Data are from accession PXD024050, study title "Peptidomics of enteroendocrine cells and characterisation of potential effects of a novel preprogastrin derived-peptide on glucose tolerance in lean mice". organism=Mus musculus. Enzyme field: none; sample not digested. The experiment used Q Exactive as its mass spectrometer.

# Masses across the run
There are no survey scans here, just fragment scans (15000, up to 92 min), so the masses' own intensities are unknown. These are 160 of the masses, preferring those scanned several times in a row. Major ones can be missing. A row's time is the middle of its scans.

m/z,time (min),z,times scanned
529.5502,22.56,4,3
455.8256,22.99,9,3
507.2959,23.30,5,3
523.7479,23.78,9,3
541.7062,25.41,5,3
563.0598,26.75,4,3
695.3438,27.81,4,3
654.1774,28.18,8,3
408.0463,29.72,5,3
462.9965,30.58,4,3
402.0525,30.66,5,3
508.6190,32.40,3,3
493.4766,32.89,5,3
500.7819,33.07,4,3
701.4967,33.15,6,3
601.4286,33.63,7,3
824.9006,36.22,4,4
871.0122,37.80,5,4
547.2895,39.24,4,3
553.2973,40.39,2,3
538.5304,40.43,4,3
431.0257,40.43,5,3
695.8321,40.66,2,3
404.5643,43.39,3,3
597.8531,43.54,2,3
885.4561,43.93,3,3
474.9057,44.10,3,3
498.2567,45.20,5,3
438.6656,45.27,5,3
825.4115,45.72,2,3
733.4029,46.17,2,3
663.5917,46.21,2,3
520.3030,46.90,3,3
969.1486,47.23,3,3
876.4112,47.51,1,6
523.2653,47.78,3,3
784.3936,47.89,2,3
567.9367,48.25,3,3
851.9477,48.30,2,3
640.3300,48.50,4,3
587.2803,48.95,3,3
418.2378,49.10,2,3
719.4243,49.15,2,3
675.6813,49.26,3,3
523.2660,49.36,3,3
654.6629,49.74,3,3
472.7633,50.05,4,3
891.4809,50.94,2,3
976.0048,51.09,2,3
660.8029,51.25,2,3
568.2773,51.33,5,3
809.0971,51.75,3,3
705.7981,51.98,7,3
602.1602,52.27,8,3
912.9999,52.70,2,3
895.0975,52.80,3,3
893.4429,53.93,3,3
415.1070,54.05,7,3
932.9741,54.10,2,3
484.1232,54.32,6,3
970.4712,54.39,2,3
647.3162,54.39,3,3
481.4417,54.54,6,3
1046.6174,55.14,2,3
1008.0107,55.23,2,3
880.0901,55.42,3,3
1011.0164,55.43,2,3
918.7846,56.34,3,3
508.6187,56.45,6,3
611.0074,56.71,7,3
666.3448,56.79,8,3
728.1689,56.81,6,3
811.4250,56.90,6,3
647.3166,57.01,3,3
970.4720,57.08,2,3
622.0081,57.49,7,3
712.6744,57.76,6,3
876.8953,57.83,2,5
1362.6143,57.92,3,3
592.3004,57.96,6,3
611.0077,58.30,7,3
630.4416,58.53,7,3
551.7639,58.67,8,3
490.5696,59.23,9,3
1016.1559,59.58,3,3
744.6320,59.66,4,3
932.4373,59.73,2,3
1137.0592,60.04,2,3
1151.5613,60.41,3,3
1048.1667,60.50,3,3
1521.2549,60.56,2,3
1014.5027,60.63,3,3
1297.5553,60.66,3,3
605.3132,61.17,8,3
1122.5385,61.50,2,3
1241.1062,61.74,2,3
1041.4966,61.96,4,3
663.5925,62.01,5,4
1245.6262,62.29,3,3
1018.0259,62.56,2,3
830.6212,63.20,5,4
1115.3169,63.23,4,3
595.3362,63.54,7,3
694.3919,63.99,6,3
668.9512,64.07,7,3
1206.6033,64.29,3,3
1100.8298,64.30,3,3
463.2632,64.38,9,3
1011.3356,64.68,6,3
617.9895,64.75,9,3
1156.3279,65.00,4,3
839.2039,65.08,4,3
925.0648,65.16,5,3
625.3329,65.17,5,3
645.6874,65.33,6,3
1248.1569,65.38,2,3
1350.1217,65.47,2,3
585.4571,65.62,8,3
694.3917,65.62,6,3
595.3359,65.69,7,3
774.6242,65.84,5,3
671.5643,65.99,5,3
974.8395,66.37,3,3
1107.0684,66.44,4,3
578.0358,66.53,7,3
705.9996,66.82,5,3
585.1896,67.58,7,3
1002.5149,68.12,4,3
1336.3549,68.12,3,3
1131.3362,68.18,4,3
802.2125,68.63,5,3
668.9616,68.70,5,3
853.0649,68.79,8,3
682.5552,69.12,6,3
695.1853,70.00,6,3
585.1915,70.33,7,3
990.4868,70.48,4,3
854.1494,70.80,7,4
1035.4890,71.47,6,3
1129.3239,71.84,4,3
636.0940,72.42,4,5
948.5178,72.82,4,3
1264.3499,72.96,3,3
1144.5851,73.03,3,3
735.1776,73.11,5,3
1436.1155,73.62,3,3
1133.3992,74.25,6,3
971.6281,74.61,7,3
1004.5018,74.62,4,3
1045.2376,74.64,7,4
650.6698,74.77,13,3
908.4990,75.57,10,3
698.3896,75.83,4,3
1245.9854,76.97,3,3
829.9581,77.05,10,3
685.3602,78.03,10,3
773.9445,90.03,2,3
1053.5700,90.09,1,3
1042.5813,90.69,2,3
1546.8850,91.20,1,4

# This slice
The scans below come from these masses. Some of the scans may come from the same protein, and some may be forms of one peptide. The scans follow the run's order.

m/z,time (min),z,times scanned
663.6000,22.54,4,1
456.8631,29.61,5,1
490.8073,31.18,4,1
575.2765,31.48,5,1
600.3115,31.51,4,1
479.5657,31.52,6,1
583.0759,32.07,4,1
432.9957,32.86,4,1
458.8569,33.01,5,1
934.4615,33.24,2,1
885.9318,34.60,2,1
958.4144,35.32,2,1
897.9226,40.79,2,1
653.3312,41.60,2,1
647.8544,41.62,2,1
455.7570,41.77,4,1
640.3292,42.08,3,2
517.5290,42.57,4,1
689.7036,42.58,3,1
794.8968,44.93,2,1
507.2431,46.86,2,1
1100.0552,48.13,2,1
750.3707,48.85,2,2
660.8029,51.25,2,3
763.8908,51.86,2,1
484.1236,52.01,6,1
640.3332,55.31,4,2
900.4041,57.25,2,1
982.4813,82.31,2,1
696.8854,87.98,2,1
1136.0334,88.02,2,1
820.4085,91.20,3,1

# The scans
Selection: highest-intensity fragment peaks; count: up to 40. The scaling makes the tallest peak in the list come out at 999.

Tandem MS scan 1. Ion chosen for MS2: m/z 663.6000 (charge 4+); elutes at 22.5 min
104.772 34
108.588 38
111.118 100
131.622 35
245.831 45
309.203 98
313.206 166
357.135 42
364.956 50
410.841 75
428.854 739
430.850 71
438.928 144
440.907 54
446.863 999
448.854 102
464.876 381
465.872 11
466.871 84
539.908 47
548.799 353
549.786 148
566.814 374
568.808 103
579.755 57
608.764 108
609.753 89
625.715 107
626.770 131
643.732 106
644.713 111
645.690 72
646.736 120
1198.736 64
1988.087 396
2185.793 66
Fragment matches: no ion series assigned
Shortlist: not identified

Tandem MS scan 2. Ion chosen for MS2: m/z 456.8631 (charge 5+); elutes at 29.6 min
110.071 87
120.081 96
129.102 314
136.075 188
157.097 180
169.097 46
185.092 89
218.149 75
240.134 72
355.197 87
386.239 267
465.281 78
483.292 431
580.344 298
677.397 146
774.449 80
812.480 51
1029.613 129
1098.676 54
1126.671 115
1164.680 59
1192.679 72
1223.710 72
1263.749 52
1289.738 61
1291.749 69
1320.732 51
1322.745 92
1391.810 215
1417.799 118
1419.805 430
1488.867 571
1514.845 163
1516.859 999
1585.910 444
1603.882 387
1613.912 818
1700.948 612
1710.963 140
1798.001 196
Fragment matches:
129.102 y1-H2O
136.075 Imm-Y
157.097 a2
169.097 int. PA
185.092 b2
218.149 y2
240.134 int. PAA
355.197 int. PEK
386.239 y4
483.292 y5
580.344 y6
677.397 y7
774.449 y8
1603.882 b15
1700.948 b16
1798.001 b17
Shortlist:
* SPGAVYPKRPEKPVPPPPPAAK (90%)

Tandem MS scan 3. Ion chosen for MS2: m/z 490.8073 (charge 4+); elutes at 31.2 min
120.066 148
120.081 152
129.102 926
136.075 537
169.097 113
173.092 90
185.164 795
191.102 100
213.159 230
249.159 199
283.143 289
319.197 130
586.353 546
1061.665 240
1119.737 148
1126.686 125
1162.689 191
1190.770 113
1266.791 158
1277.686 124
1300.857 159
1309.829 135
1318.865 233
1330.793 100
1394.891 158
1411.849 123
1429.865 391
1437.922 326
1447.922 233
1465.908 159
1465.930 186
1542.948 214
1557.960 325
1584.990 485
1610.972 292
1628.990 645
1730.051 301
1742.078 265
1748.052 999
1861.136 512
Fragment matches:
120.066 y1
120.081 Imm-F
136.075 Imm-Y
169.097 int. PA
173.092 y2-H2O
185.164 a2
191.102 y2
213.159 b2
319.197 y3
586.353 y6
1309.829 y12
1437.922 y13
1542.948 b13
1584.990 y14
1730.051 y15-H2O
1748.052 y15
1861.136 y16
Shortlist:
* VLYFKLRPKKTPAVKAT (99%)

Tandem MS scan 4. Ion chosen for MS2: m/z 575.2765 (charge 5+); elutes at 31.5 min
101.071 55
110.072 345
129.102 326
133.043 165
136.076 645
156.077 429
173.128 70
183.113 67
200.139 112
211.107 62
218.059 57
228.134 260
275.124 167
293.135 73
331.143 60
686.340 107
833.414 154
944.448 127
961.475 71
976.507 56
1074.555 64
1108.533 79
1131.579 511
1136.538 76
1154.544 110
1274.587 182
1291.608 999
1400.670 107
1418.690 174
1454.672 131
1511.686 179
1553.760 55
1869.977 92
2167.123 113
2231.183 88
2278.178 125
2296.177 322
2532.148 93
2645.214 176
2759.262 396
Fragment matches:
101.071 Imm-Q
110.072 Imm-H
133.043 Imm-C(cam)
136.076 Imm-Y
156.077 y1
200.139 a2
211.107 b2-NH3
218.059 int. C[+57.0215]G
228.134 b2
275.124 y2-H2O
293.135 y2
331.143 int. C[+57.0215]GL
686.340 y5
833.414 y6
944.448 y7-NH3
961.475 y7
1074.555 y8
1131.579 y9
1274.587 y10-NH3
1291.608 y10
1400.670 b13-H2O
1418.690 b13
1454.672 y11
1511.686 y12
2532.148 y21
2645.214 y22
2759.262 y23
Shortlist:
* INLDKETKTGTC[+57.0215]GYC[+57.0215]GLQFKQHHH (99%)

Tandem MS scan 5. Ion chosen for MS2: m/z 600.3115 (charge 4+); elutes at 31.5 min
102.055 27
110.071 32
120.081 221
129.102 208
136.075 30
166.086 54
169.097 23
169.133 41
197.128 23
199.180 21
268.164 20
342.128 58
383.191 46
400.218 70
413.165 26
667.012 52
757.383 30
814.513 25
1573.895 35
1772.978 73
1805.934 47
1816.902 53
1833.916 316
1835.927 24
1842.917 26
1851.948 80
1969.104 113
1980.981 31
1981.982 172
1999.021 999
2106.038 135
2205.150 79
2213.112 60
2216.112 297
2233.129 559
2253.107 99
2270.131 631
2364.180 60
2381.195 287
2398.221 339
Fragment matches:
120.081 Imm-F
166.086 y1
169.097 b2-NH3
268.164 b3-NH3
383.191 b4-NH3
400.218 b4
667.012 y19³⁺
757.383 y22³⁺
1981.982 y19-NH3
1999.021 y19
2213.112 y21
2216.112 b22-NH3
2253.107 y22-NH3
2270.131 y22
2398.221 p
Shortlist:
* KGVDPNSRNSSRVLRPPGGGSNF (60%)

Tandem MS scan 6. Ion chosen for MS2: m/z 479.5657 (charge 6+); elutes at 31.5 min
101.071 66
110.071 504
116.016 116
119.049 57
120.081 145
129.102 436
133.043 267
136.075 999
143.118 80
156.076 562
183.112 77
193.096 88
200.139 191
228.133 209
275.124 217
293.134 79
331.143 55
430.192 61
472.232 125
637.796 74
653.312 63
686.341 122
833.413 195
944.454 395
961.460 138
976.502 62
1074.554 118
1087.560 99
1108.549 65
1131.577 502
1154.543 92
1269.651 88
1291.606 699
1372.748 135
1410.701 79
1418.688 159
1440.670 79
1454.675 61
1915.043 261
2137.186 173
Same neutral mass as scan 4, at another charge and at about the same time. Recurring here: that scan's y1, y2, y5, y6, y8, y9, y10 and y11.
Fragment matches:
101.071 Imm-Q
110.071 Imm-H
120.081 Imm-F
133.043 Imm-C(cam)
136.075 Imm-Y
156.076 y1
200.139 a2
228.133 b2
275.124 y2-H2O
293.134 y2
331.143 int. C[+57.0215]GL
430.192 y3
637.796 y10-NH3²⁺
686.341 y5
833.413 y6
1074.554 y8
1131.577 y9
1291.606 y10
1418.688 b13
1454.675 y11
Shortlist:
* INLDKETKTGTC[+57.0215]GYC[+57.0215]GLQFKQHHH (90%)

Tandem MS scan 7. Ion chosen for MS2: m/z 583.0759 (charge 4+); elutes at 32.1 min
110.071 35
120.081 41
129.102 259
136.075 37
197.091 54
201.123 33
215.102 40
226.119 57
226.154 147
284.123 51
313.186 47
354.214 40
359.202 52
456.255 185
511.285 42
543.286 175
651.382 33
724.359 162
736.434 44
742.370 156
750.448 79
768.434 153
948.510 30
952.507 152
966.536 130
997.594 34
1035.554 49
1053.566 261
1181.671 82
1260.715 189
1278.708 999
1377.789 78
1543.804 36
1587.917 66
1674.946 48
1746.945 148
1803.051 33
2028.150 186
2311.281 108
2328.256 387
Fragment matches:
197.091 b2-H2O
215.102 b2
226.119 int. PQ
226.154 int. PK
284.123 b3-H2O
313.186 int. KSP
354.214 int. PQK
359.202 y3
456.255 y4
511.285 int. PKSPT
543.286 y5
651.382 int. PQKSPL
724.359 b7-H2O
742.370 b7
768.434 y7
952.507 b9
966.536 y9
1035.554 y10-H2O
1053.566 y10
1278.708 y12
1377.789 y13
1587.917 y15
1674.946 y16
1803.051 y17
2028.150 y19
Shortlist:
* [+42.0106]-ATSPQKSPLVPKSPTPKSPPSR (99%)

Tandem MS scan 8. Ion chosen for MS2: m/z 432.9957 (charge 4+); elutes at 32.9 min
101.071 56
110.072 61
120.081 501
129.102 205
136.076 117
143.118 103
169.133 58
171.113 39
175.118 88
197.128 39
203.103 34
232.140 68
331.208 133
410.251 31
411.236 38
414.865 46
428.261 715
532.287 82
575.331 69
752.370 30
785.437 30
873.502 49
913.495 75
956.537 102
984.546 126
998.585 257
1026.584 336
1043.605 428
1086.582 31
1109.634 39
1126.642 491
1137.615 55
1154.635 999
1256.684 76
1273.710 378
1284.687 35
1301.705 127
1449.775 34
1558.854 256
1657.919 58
Fragment matches:
101.071 Imm-Q
120.081 Imm-F
143.118 a2
169.133 int. PV-CO
171.113 b2
175.118 y1
197.128 int. PV
232.140 y2
331.208 y3
410.251 y4-H2O
411.236 y4-NH3
428.261 y4
575.331 y5
785.437 b7
913.495 b9
998.585 a10
1026.584 b10
1126.642 a11
1137.615 b11-NH3
1154.635 b11
1273.710 a12
1284.687 b12-NH3
1301.705 b12
1558.854 y14
1657.919 y15
Shortlist:
* AVSRSQRAGLQFPVGR (99%)

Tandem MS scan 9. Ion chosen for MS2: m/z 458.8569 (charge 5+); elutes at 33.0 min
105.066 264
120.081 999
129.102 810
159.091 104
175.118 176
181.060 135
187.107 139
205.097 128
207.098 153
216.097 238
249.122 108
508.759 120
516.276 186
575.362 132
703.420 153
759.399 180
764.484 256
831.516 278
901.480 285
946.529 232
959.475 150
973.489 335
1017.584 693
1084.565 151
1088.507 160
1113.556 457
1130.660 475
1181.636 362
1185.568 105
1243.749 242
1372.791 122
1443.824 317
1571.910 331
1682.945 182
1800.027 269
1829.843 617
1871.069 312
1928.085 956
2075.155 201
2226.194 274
Fragment matches:
120.081 Imm-F
175.118 y1
205.097 int. FG
216.097 b2
575.362 y5
703.420 y6
831.516 y7
1017.584 y9
1130.660 y10
1243.749 y11
1372.791 y12
1443.824 y13
1571.910 y14
1682.945 y15-H2O
1800.027 y16
1871.069 y17
1928.085 y18
2075.155 y19
Shortlist:
* SQFGAVEKAEIIADKQSGKKR (99%)

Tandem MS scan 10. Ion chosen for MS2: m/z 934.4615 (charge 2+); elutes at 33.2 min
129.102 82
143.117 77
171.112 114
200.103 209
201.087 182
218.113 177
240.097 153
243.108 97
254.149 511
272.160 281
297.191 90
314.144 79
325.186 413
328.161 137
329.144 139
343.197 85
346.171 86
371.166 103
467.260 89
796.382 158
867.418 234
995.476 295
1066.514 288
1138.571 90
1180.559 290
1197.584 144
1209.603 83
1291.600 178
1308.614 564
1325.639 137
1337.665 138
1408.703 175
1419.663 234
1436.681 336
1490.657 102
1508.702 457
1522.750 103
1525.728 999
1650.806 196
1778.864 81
Fragment matches:
143.117 a2
171.112 b2
200.103 y2-H2O
201.087 y2-NH3
218.113 y2
243.108 int. NQ
254.149 b3-H2O
272.160 b3
314.144 int. QAN
325.186 b4-H2O
328.161 y3-H2O
329.144 y3-NH3
343.197 b4
346.171 y3
371.166 int. NQQ
467.260 int. PPGSK
1138.571 b12
1209.603 b13
1337.665 b14
1408.703 b15
1508.702 y15-NH3
1522.750 b16
1525.728 y15
1650.806 b17
1778.864 b18
Shortlist:
* GLTAPPGSKEAEAQANQQA (99%)

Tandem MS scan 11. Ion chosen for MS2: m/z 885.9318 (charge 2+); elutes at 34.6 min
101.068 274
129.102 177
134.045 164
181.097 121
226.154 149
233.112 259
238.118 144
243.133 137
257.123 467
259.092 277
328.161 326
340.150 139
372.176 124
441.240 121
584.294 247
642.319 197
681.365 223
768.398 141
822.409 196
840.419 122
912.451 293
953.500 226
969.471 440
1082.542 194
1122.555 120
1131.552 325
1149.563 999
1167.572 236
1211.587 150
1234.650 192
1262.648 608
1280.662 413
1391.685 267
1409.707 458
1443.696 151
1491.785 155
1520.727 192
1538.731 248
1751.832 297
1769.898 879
Fragment matches:
134.045 y1
226.154 int. PK
233.112 y2
243.133 int. IE
257.123 b3
259.092 int. EE
328.161 b4
372.176 int. IEE
584.294 b14²⁺
681.365 b8
768.398 b9
912.451 b11
969.471 b12
1149.563 b14-H2O
1167.572 b14
1262.648 b15-H2O
1280.662 b15
1391.685 b16-H2O
1409.707 b16
1443.696 y15
1520.727 b17-H2O
1538.731 b17
Shortlist:
* GAQAPKGASGSGPTIEEVD (99%)

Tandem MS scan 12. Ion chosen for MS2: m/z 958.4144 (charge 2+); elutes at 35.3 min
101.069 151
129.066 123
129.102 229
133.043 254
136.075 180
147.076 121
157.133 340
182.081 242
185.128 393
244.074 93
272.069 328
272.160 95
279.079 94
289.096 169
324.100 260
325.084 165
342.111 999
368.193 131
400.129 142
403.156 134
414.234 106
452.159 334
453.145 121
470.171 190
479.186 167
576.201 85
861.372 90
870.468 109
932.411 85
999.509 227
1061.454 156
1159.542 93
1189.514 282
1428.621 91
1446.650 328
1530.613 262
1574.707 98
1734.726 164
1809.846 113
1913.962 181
Fragment matches:
101.069 Imm-Q
133.043 Imm-C(cam)
136.075 Imm-Y
157.133 a2
182.081 y1
185.128 b2
272.160 b3
289.096 int. QC[+57.0215]
324.100 y2-H2O
342.111 y2
368.193 b4-H2O
414.234 int. PTSK
452.159 y3-H2O
453.145 y3-NH3
470.171 y3
870.468 b9
999.509 b10
1159.542 b11
1446.650 b14
1530.613 y13
1574.707 b15
1734.726 b16
Shortlist:
* ALSNPTSKAEC[+57.0215]SAEQC[+57.0215]Y (99%)

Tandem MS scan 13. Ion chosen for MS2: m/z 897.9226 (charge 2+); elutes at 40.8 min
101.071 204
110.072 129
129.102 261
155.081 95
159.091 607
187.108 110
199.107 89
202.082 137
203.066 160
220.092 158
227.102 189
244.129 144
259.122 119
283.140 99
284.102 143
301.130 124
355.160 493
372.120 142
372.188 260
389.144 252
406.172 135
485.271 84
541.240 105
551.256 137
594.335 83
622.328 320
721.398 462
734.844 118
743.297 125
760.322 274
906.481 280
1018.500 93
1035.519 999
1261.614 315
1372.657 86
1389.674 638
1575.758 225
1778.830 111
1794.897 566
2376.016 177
Fragment matches:
101.071 Imm-Q
110.072 Imm-H
155.081 b2-H2O
159.091 Imm-W
199.107 int. EP-CO
202.082 y2-H2O
203.066 y2-NH3
220.092 y2
227.102 int. EP
283.140 b3-H2O
301.130 int. WN
355.160 b4-NH3
372.188 b4
389.144 y3-NH3
406.172 y3
485.271 b5
541.240 int. PEQW
594.335 a6
622.328 b6
721.398 b7
743.297 y6-NH3
760.322 y6
906.481 b9
1018.500 b10-NH3
1035.519 b10
1261.614 b12
1372.657 b13-NH3
1389.674 b13
1575.758 b14
Shortlist:
* ATQAIHVGQEPEQWNS (99%)

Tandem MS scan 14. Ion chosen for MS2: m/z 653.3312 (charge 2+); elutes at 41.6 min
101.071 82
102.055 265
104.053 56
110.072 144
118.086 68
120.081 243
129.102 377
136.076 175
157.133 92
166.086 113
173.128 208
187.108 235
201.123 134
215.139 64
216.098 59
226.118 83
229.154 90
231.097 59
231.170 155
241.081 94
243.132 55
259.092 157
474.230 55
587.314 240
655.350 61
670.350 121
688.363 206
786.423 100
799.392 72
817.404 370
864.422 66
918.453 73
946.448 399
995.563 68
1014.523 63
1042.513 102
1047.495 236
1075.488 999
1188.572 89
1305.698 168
Fragment matches:
102.055 Imm-E
118.086 y1
215.139 int. TI
231.097 int. ET
231.170 y2
241.081 int. EE-H2O
243.132 int. EL
259.092 int. EE
474.230 b4
587.314 b5
670.350 b6-H2O
688.363 b6
799.392 b7-H2O
817.404 b7
918.453 a8
946.448 b8
1047.495 a9
1075.488 b9
1188.572 b10
Shortlist:
* RSETITEEELV (99%)

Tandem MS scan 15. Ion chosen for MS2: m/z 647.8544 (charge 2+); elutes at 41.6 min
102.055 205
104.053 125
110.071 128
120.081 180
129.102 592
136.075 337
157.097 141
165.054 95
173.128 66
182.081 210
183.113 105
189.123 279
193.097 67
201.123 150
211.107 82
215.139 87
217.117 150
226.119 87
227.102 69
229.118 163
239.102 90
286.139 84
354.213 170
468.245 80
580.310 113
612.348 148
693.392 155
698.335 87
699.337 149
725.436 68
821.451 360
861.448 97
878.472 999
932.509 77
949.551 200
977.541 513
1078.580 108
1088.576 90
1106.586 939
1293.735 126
Fragment matches:
102.055 Imm-E
129.102 int. GV-CO
157.097 int. GV
189.123 y2
201.123 int. VE-CO
211.107 int. VE-H2O
226.119 int. GPA
227.102 int. PE
229.118 int. VE
286.139 int. GVE
354.213 b4
468.245 int. PELQ
580.310 b6
693.392 b7
821.451 b8
861.448 b9-NH3
878.472 b9
949.551 a10
977.541 b10
1088.576 b11-H2O
1106.586 b11
Shortlist:
* KGPAPELQGVEVA (99%)

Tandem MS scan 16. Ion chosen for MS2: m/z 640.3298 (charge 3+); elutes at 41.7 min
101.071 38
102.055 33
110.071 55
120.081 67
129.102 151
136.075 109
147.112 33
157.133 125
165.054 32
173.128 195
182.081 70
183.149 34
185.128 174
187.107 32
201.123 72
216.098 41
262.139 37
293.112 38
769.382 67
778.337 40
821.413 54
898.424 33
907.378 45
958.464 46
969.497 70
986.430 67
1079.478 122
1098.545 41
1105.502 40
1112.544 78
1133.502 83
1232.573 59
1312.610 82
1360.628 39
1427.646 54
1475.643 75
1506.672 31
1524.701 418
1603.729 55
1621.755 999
Fragment matches:
101.071 Imm-Q
102.055 Imm-E
110.071 Imm-H
120.081 Imm-F
129.102 y1-H2O
147.112 y1
157.133 a2
185.128 b2
262.139 y2
821.413 y7
958.464 y8
1098.545 b11
1112.544 y10
1427.646 y13
1524.701 y14
1621.755 y15
Shortlist:
* ALLPPDAEGPHGQFVQDK (99%)

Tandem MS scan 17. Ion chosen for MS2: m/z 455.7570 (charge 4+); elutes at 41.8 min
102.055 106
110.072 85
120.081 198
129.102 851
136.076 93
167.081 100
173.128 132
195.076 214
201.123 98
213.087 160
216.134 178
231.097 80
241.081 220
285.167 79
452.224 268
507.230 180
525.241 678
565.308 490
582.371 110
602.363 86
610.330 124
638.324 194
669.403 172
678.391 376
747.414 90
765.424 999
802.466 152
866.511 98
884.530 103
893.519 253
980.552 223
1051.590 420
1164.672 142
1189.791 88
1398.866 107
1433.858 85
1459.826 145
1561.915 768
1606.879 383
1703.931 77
Fragment matches:
102.055 a1
136.076 Imm-Y
173.128 int. SL-CO
201.123 int. SL
216.134 int. SK
231.097 a2
241.081 b2-H2O
285.167 int. GAR
452.224 y3
525.241 b5-H2O
565.308 y4
638.324 b6-H2O
678.391 y5
747.414 y6-H2O
765.424 y6
893.519 y7
980.552 y8
1051.590 y9
1164.672 y10
1433.858 y12
1561.915 y14
Shortlist:
* EEGARLLASKSLLNRY (99%)

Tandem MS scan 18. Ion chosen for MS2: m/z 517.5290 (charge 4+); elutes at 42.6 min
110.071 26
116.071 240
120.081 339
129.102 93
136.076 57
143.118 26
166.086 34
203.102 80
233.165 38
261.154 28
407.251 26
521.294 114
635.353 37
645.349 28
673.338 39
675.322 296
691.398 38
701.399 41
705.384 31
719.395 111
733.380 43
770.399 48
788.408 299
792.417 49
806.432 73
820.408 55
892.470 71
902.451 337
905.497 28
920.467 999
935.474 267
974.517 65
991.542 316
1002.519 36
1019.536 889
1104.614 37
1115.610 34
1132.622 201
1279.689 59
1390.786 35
Fragment matches:
110.071 Imm-H
116.071 y1
120.081 Imm-F
203.102 y2
261.154 b4²⁺
407.251 b3
521.294 b4
675.322 y6
691.398 a6
719.395 b6
770.399 y7-H2O
788.408 y7
806.432 b7
892.470 a8
902.451 b8-H2O
920.467 b8
935.474 y8
991.542 a9
1002.519 b9-NH3
1019.536 b9
1132.622 b10
1279.689 b11
Shortlist:
* IRHNPTSNVLFLGRVC[+57.0215]SP (99%)

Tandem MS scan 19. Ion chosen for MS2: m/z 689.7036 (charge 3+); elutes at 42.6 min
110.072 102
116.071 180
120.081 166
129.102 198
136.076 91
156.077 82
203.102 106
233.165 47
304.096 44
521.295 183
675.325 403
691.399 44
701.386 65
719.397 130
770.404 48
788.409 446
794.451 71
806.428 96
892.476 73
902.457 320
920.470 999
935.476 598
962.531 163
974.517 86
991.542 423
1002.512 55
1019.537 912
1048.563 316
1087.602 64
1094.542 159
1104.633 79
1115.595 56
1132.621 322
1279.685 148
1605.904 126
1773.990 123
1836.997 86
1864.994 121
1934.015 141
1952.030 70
Same neutral mass as scan 18, at another charge and at about the same time. Shared peaks include that scan's b9, b10, b11, y1, y2, y6, y7 and y8.
Fragment matches:
110.072 Imm-H
116.071 y1
120.081 Imm-F
203.102 y2
521.295 b4
675.325 y6
691.399 a6
701.386 b6-H2O
719.397 b6
770.404 y7-H2O
788.409 y7
794.451 b14-H2O²⁺
806.428 b7
892.476 a8
902.457 b8-H2O
920.470 b8
935.476 y8
991.542 a9
1002.512 b9-NH3
1019.537 b9
1048.563 y9
1104.633 a10
1115.595 b10-NH3
1132.621 b10
1279.685 b11
1605.904 b14
1836.997 a16
1864.994 b16
1934.015 b17-H2O
1952.030 b17
Shortlist:
* IRHNPTSNVLFLGRVC[+57.0215]SP (99%)

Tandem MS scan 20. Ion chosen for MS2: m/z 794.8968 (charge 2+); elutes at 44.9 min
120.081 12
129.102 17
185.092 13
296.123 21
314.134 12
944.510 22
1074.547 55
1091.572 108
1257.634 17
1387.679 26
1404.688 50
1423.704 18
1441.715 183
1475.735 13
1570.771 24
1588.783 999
Fragment matches:
120.081 Imm-F
185.092 b2
1074.547 y10-NH3
1091.572 y10
1387.679 y13-NH3
1404.688 y13
1423.704 b14
1475.735 y14
1588.783 p
Shortlist:
* [+42.0106]-AAPSEPAGFPRGSRF (90%)

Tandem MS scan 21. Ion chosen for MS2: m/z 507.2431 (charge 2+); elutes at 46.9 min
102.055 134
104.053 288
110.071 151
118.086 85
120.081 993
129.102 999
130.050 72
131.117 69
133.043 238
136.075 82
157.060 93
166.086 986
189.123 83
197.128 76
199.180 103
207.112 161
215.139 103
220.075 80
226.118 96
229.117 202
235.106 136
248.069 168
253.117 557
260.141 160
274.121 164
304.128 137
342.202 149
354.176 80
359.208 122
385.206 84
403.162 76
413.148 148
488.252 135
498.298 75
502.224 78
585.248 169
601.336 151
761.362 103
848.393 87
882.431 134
Fragment matches:
102.055 Imm-E
104.053 Imm-M
120.081 Imm-F
133.043 Imm-C(cam)
166.086 y1
220.075 int. C[+57.0215]S-CO
229.117 int. VE
235.106 y2-H2O
248.069 int. C[+57.0215]S
253.117 y2
260.141 b2
274.121 int. LC[+57.0215]
342.202 int. VEL
359.208 b3
403.162 int. ELC[+57.0215]
413.148 y3
488.252 b4
601.336 b5
761.362 b6
848.393 b7
882.431 y7
Shortlist:
* MKVELC[+57.0215]SF (95%)

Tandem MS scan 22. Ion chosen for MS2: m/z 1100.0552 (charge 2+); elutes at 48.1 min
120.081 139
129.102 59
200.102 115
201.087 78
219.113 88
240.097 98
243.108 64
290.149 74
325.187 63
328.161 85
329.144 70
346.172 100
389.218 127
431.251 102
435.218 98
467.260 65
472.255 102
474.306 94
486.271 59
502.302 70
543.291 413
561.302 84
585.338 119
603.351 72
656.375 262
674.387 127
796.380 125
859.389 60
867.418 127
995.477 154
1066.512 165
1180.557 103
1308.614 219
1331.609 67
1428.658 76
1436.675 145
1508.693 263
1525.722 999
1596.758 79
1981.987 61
Against scan 10, this peptide measures about 331.19 Da heavier. Recurring here: scan 10's y3 and y15. Moved by the same mass: scan 10's b2 to 502.302 (b5 here), b3 to 603.351 (b6 here), b4 to 674.387 (b7 here), b17 to 1981.987 (b20 here).
Fragment matches:
120.081 Imm-F
200.102 y2-H2O
201.087 y2-NH3
219.113 b2
243.108 int. NQ
328.161 y3-H2O
329.144 y3-NH3
346.172 y3
389.218 b4
467.260 int. PPGSK
474.306 a5
502.302 b5
585.338 b6-H2O
603.351 b6
656.375 b7-H2O
674.387 b7
859.389 y8
1331.609 y13
1428.658 y14
1508.693 y15-NH3
1525.722 y15
1596.758 y16
1981.987 b20
Shortlist:
* AFLGLTAPPGSKEAEAQANQQA (90%)

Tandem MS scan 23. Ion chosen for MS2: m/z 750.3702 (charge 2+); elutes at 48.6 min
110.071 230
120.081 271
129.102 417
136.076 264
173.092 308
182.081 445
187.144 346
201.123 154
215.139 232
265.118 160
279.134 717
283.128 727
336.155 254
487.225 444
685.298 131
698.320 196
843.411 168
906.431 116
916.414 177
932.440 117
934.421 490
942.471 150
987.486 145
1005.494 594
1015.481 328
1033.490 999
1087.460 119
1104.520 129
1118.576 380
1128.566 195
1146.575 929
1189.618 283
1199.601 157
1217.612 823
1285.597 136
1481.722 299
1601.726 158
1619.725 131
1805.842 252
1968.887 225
Fragment matches:
136.076 Imm-Y
173.092 int. AT
182.081 y1
187.144 a2
215.139 b2
265.118 y2-H2O
283.128 y2
336.155 y3-H2O
906.431 a8
916.414 b8-H2O
934.421 b8
1005.494 a9
1015.481 b9-H2O
1033.490 b9
1118.576 a10
1128.566 b10-H2O
1146.575 b10
1189.618 a11
1199.601 b11-H2O
1217.612 b11
1285.597 y11
Shortlist:
* TLTGRMNC[+57.0215]VLATY (99%)

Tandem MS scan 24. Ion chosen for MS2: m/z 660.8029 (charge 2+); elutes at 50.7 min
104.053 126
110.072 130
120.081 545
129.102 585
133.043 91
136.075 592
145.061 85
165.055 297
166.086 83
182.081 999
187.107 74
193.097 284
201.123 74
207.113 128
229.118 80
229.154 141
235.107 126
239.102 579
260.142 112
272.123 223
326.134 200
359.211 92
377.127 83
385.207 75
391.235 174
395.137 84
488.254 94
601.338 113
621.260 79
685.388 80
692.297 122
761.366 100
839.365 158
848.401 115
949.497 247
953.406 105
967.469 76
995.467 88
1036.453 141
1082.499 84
Compared with scan 21, this peptide measures about 307.12 Da heavier. Recurring here: that scan's b2, b3, b4, b5, b6 and b7.
Fragment matches:
104.053 Imm-M
120.081 Imm-F
133.043 Imm-C(cam)
136.075 Imm-Y
145.061 int. SG
182.081 y1
201.123 int. VE-CO
207.113 int. SF-CO
229.118 int. VE
235.107 int. SF
239.102 y2
260.142 b2
326.134 y3
359.211 b3
377.127 int. C[+57.0215]SF-H2O
395.137 int. C[+57.0215]SF
488.254 b4
601.338 b5
761.366 b6
848.401 b7
967.469 a8
995.467 b8
1082.499 b9
Shortlist:
* MKVELC[+57.0215]SFSGY (99%)

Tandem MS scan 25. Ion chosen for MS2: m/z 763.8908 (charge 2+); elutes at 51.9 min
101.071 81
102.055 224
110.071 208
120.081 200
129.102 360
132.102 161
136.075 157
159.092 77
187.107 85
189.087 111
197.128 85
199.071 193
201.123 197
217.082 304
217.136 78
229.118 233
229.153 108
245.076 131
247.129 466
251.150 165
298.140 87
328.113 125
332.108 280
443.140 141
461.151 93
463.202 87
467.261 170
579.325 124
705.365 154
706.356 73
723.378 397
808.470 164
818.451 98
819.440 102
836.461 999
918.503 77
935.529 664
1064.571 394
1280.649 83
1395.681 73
Fragment matches:
102.055 Imm-E
110.071 Imm-H
132.102 y1
189.087 int. ES-CO
199.071 int. ES-H2O
217.082 int. ES
229.118 y2-H2O
245.076 int. ED
247.129 y2
251.150 b2
332.108 int. SED
461.151 int. ESED
463.202 y4
579.325 b5
705.365 b7-H2O
706.356 b7-NH3
723.378 b7
808.470 a8
818.451 b8-H2O
819.440 b8-NH3
836.461 b8
918.503 b9-NH3
935.529 b9
1064.571 b10
1280.649 b12
1395.681 b13
Shortlist:
* HLTLNSGLVESEDL (99%)

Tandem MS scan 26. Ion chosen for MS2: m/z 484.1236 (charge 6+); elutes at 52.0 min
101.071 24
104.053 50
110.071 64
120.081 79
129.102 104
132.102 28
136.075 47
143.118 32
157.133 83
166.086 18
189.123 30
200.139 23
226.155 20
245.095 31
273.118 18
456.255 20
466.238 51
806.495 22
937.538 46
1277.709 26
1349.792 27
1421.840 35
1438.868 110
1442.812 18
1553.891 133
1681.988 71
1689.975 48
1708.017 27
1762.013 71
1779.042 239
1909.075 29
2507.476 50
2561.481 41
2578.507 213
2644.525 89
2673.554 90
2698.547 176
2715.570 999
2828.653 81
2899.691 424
Fragment matches: no ion series assigned
Shortlist: none found

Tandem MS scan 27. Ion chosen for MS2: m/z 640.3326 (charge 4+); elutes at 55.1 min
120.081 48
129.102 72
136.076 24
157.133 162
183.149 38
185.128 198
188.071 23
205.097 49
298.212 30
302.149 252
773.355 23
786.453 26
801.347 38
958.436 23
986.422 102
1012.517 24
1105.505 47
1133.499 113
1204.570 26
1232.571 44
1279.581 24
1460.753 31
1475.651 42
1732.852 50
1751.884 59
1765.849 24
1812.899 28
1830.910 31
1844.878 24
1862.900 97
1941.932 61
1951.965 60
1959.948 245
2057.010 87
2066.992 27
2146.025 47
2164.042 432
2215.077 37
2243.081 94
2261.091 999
Against scan 16, this peptide measures about 639.33 Da heavier. Shared peaks include that scan's b2. Moved by the same mass: that scan's y1 to 786.453 (y6 here), y7 to 1460.753 (y12 here), y10 to 1751.884 (y15 here), y13 to 2066.992 (y18 here), y14 to 2164.042 (y19 here).
Fragment matches:
120.081 Imm-F
157.133 a2
185.128 b2
205.097 y1
298.212 b3
302.149 y2
786.453 y6
1012.517 y8-NH3
1460.753 y12
1751.884 y15
1862.900 y16-H2O
1951.965 y17
2066.992 y18
2146.025 y19-H2O
2164.042 y19
2243.081 y20-H2O
2261.091 y20
Shortlist:
* ALLPPDAEGPHGQFVQDKKVEPW (90%)

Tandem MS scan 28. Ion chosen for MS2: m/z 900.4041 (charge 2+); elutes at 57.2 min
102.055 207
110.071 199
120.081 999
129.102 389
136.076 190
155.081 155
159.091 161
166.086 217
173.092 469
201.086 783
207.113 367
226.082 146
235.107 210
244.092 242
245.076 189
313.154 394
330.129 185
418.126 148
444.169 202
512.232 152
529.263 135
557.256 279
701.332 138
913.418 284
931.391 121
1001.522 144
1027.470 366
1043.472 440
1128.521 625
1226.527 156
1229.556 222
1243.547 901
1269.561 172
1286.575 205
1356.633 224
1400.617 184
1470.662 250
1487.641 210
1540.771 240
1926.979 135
Fragment matches:
102.055 Imm-E
120.081 Imm-F
159.091 Imm-W
166.086 y1
173.092 a2
201.086 b2
207.113 int. SF-CO
226.082 int. EN-H2O
235.107 int. SF
244.092 int. EN
313.154 y2
330.129 b3
444.169 b4
529.263 a5
557.256 b5
1027.470 y8
1043.472 b9
1128.521 y9
1226.527 y10-NH3
1229.556 b10
1243.547 y10
1286.575 b11
1356.633 y11
1400.617 b12
1470.662 y12
1487.641 b13
Shortlist:
* AEENLDTNRWGNSFF (99%)

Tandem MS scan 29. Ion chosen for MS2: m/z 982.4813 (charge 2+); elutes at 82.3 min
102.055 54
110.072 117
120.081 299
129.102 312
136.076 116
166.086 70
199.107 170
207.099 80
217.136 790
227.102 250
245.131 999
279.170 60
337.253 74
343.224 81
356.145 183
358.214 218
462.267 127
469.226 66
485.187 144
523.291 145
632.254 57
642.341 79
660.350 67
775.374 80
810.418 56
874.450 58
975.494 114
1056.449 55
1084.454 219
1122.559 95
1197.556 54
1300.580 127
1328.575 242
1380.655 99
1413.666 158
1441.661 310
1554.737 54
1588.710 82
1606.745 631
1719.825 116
Fragment matches:
102.055 Imm-E
110.072 Imm-H
120.081 Imm-F
166.086 y1
199.107 int. PE-CO
217.136 a2
227.102 int. PE
245.131 b2
279.170 y2
356.145 int. PEE
358.214 b3
469.226 int. LPEE
485.187 int. PEEE
523.291 y4
632.254 int. PEEEF
660.350 y5
775.374 y6
874.450 y7
975.494 y8
1122.559 y9
1380.655 y11
1413.666 a12
1441.661 b12
1606.745 y13
1719.825 y14
Shortlist:
* MLLPEEEFTVDHPFIF (99%)

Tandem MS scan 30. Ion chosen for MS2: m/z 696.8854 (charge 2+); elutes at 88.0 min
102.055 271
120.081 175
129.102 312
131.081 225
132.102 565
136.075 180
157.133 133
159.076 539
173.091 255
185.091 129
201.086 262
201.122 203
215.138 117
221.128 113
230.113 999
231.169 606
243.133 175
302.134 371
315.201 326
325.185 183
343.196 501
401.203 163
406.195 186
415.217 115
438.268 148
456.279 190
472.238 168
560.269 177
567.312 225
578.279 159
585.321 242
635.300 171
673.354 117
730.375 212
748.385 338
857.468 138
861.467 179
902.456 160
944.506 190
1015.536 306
Fragment matches:
102.055 Imm-E
131.081 a2
132.102 y1
136.075 Imm-Y
159.076 b2
173.091 int. TA
201.086 int. AE
215.138 int. LT
230.113 b3
231.169 y2
243.133 int. LE
302.134 int. TAE
315.201 a4
325.185 b4-H2O
343.196 b4
401.203 int. TAEV
406.195 int. LEY
415.217 int. LTAE
438.268 b5-H2O
456.279 b5
567.312 b6-H2O
585.321 b6
730.375 b7-H2O
748.385 b7
861.467 b8
944.506 b9-H2O
1015.536 b10-H2O
Shortlist:
* SAAILEYLTAEVL (99%)

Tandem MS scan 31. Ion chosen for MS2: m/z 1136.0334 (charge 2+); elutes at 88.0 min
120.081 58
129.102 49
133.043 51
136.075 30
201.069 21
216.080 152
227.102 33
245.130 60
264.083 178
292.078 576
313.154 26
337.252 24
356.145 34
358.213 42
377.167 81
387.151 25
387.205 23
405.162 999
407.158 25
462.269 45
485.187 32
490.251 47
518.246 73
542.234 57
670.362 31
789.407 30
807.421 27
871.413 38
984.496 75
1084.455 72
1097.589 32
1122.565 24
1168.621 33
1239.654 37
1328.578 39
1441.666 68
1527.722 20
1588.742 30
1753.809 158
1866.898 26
Fragment matches:
120.081 Imm-F
133.043 a1
227.102 int. PE
245.130 int. ML
264.083 a2
292.078 b2
313.154 y2
356.145 int. PEE
358.213 int. MLL
377.167 a3
387.151 b3-H2O
405.162 b3
485.187 int. PEEE
490.251 a4
518.246 b4
670.362 y5
807.421 y6
1122.565 y9
1527.722 y12
1753.809 y14
1866.898 y15
Shortlist:
* C[+57.0215]MLLPEEEFTVDHPFIFF (90%)

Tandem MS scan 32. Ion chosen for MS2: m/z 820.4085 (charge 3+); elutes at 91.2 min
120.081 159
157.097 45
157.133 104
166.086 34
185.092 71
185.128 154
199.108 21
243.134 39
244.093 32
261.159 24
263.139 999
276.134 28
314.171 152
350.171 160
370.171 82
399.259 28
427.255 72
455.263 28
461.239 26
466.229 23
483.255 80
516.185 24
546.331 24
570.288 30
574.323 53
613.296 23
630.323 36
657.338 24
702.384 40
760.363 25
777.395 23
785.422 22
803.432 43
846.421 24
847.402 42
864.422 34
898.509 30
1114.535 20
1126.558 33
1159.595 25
Fragment matches:
120.081 Imm-F
157.097 int. SP-CO
157.133 a2
166.086 y1
185.092 int. SP
185.128 b2
199.108 int. PT
243.134 int. LE
244.093 int. NE
261.159 int. LF
263.139 y2
276.134 int. FQ
314.171 b3
350.171 y3
370.171 int. PTGN
399.259 a4
427.255 b4
483.255 int. PTGNI
546.331 a5
574.323 b5
630.323 int. PTGNIF
702.384 b6
785.422 b7-H2O
803.432 b7
898.509 b8-H2O
1126.558 y10
1159.595 b10
Shortlist:
* ALELFQTLNESSPTGNIFFSPF (99%)

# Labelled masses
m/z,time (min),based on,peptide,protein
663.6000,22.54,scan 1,not assigned,-
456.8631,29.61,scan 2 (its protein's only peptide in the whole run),SPGAVYPKRPEKPVPPPPPAAK,Cd2ap (rests on one peptide)
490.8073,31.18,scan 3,VLYFKLRPKKTPAVKAT,Atp5mk
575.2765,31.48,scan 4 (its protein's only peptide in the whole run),INLDKETKTGTC[+57.0215]GYC[+57.0215]GLQFKQHHH,Ndufs6 (rests on one peptide)
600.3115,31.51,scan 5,KGVDPNSRNSSRVLRPPGGGSNF (uncertain),"Jpt1, if the peptide is right"
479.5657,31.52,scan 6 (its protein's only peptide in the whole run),INLDKETKTGTC[+57.0215]GYC[+57.0215]GLQFKQHHH,Ndufs6 (rests on one peptide)
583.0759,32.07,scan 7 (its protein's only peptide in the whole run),[+42.0106]-ATSPQKSPLVPKSPTPKSPPSR,Parva (rests on one peptide)
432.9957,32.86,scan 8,AVSRSQRAGLQFPVGR,H2az1 (or a close relative)
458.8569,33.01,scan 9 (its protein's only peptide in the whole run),SQFGAVEKAEIIADKQSGKKR,Hnrnpa0 (rests on one peptide)
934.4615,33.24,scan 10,GLTAPPGSKEAEAQANQQA,Sh3bgrl
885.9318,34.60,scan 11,GAQAPKGASGSGPTIEEVD,Hspa1a
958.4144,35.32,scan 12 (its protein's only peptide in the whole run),ALSNPTSKAEC[+57.0215]SAEQC[+57.0215]Y,Me1 (rests on one peptide)
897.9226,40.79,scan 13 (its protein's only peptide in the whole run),ATQAIHVGQEPEQWNS,Cth (rests on one peptide)
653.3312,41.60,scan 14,RSETITEEELV,Cbr1
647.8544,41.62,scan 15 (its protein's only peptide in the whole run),KGPAPELQGVEVA,Sf3b2 (rests on one peptide)
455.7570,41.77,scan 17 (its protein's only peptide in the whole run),EEGARLLASKSLLNRY,Ssr2 (rests on one peptide)
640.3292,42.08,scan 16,ALLPPDAEGPHGQFVQDK,Cbr1
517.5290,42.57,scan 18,IRHNPTSNVLFLGRVC[+57.0215]SP,Serpinb1a
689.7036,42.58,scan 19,IRHNPTSNVLFLGRVC[+57.0215]SP,Serpinb1a
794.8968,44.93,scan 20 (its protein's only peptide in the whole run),[+42.0106]-AAPSEPAGFPRGSRF,Gfer (rests on one peptide)
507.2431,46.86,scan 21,MKVELC[+57.0215]SF,Rpl24
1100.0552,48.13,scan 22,AFLGLTAPPGSKEAEAQANQQA,Sh3bgrl
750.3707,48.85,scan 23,TLTGRMNC[+57.0215]VLATY,Atp5mk
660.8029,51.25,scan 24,MKVELC[+57.0215]SFSGY,Rpl24
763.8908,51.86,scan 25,HLTLNSGLVESEDL,Palld
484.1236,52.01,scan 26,not assigned,-
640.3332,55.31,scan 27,ALLPPDAEGPHGQFVQDKKVEPW,Cbr1
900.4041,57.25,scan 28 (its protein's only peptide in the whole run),AEENLDTNRWGNSFF,Itln1 (or a close relative) (rests on one peptide)
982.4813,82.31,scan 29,MLLPEEEFTVDHPFIF,Serpinb1a
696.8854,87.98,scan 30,SAAILEYLTAEVL,H2az1 (or a close relative)
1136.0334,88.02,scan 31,C[+57.0215]MLLPEEEFTVDHPFIFF,Serpinb1a
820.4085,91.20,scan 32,ALELFQTLNESSPTGNIFFSPF,Serpinb1a

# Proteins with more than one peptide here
- Scans 3 and 23: 2 peptides of ATP synthase F(0) complex subunit k, mitochondrial (Atp5mk, Q78IK2). These scans cover residues 23-35 and 42-58 of its 58 residues.
- Scans 8 and 30: 2 peptides of Histone H2A.Z (H2az1, P0C0S6). These scans cover residues 17-32 and 55-67 of its 128 residues. Each could also come from a close relative.
- Scans 10 and 22: 2 peptides of Adapter Sh3bgrl (Sh3bgrl, Q9JJU8). These scans cover residues 93-114 of its 114 residues.
- Scans 14, 16 and 27: 3 peptides of Carbonyl reductase [NADPH] 1 (Cbr1, P48758). These scans cover residues 159-169 and 255-277 of its 277 residues.
- Scans 18, 19, 29, 31 and 32: 4 peptides of Leukocyte elastase inhibitor A (Serpinb1a, Q9D154). These scans cover residues 12-33 and 344-379 of its 379 residues.
- Scans 21 and 24: 2 peptides of Large ribosomal subunit protein eL24 (Rpl24, Q8BP67). These scans cover residues 1-11 of its 157 residues.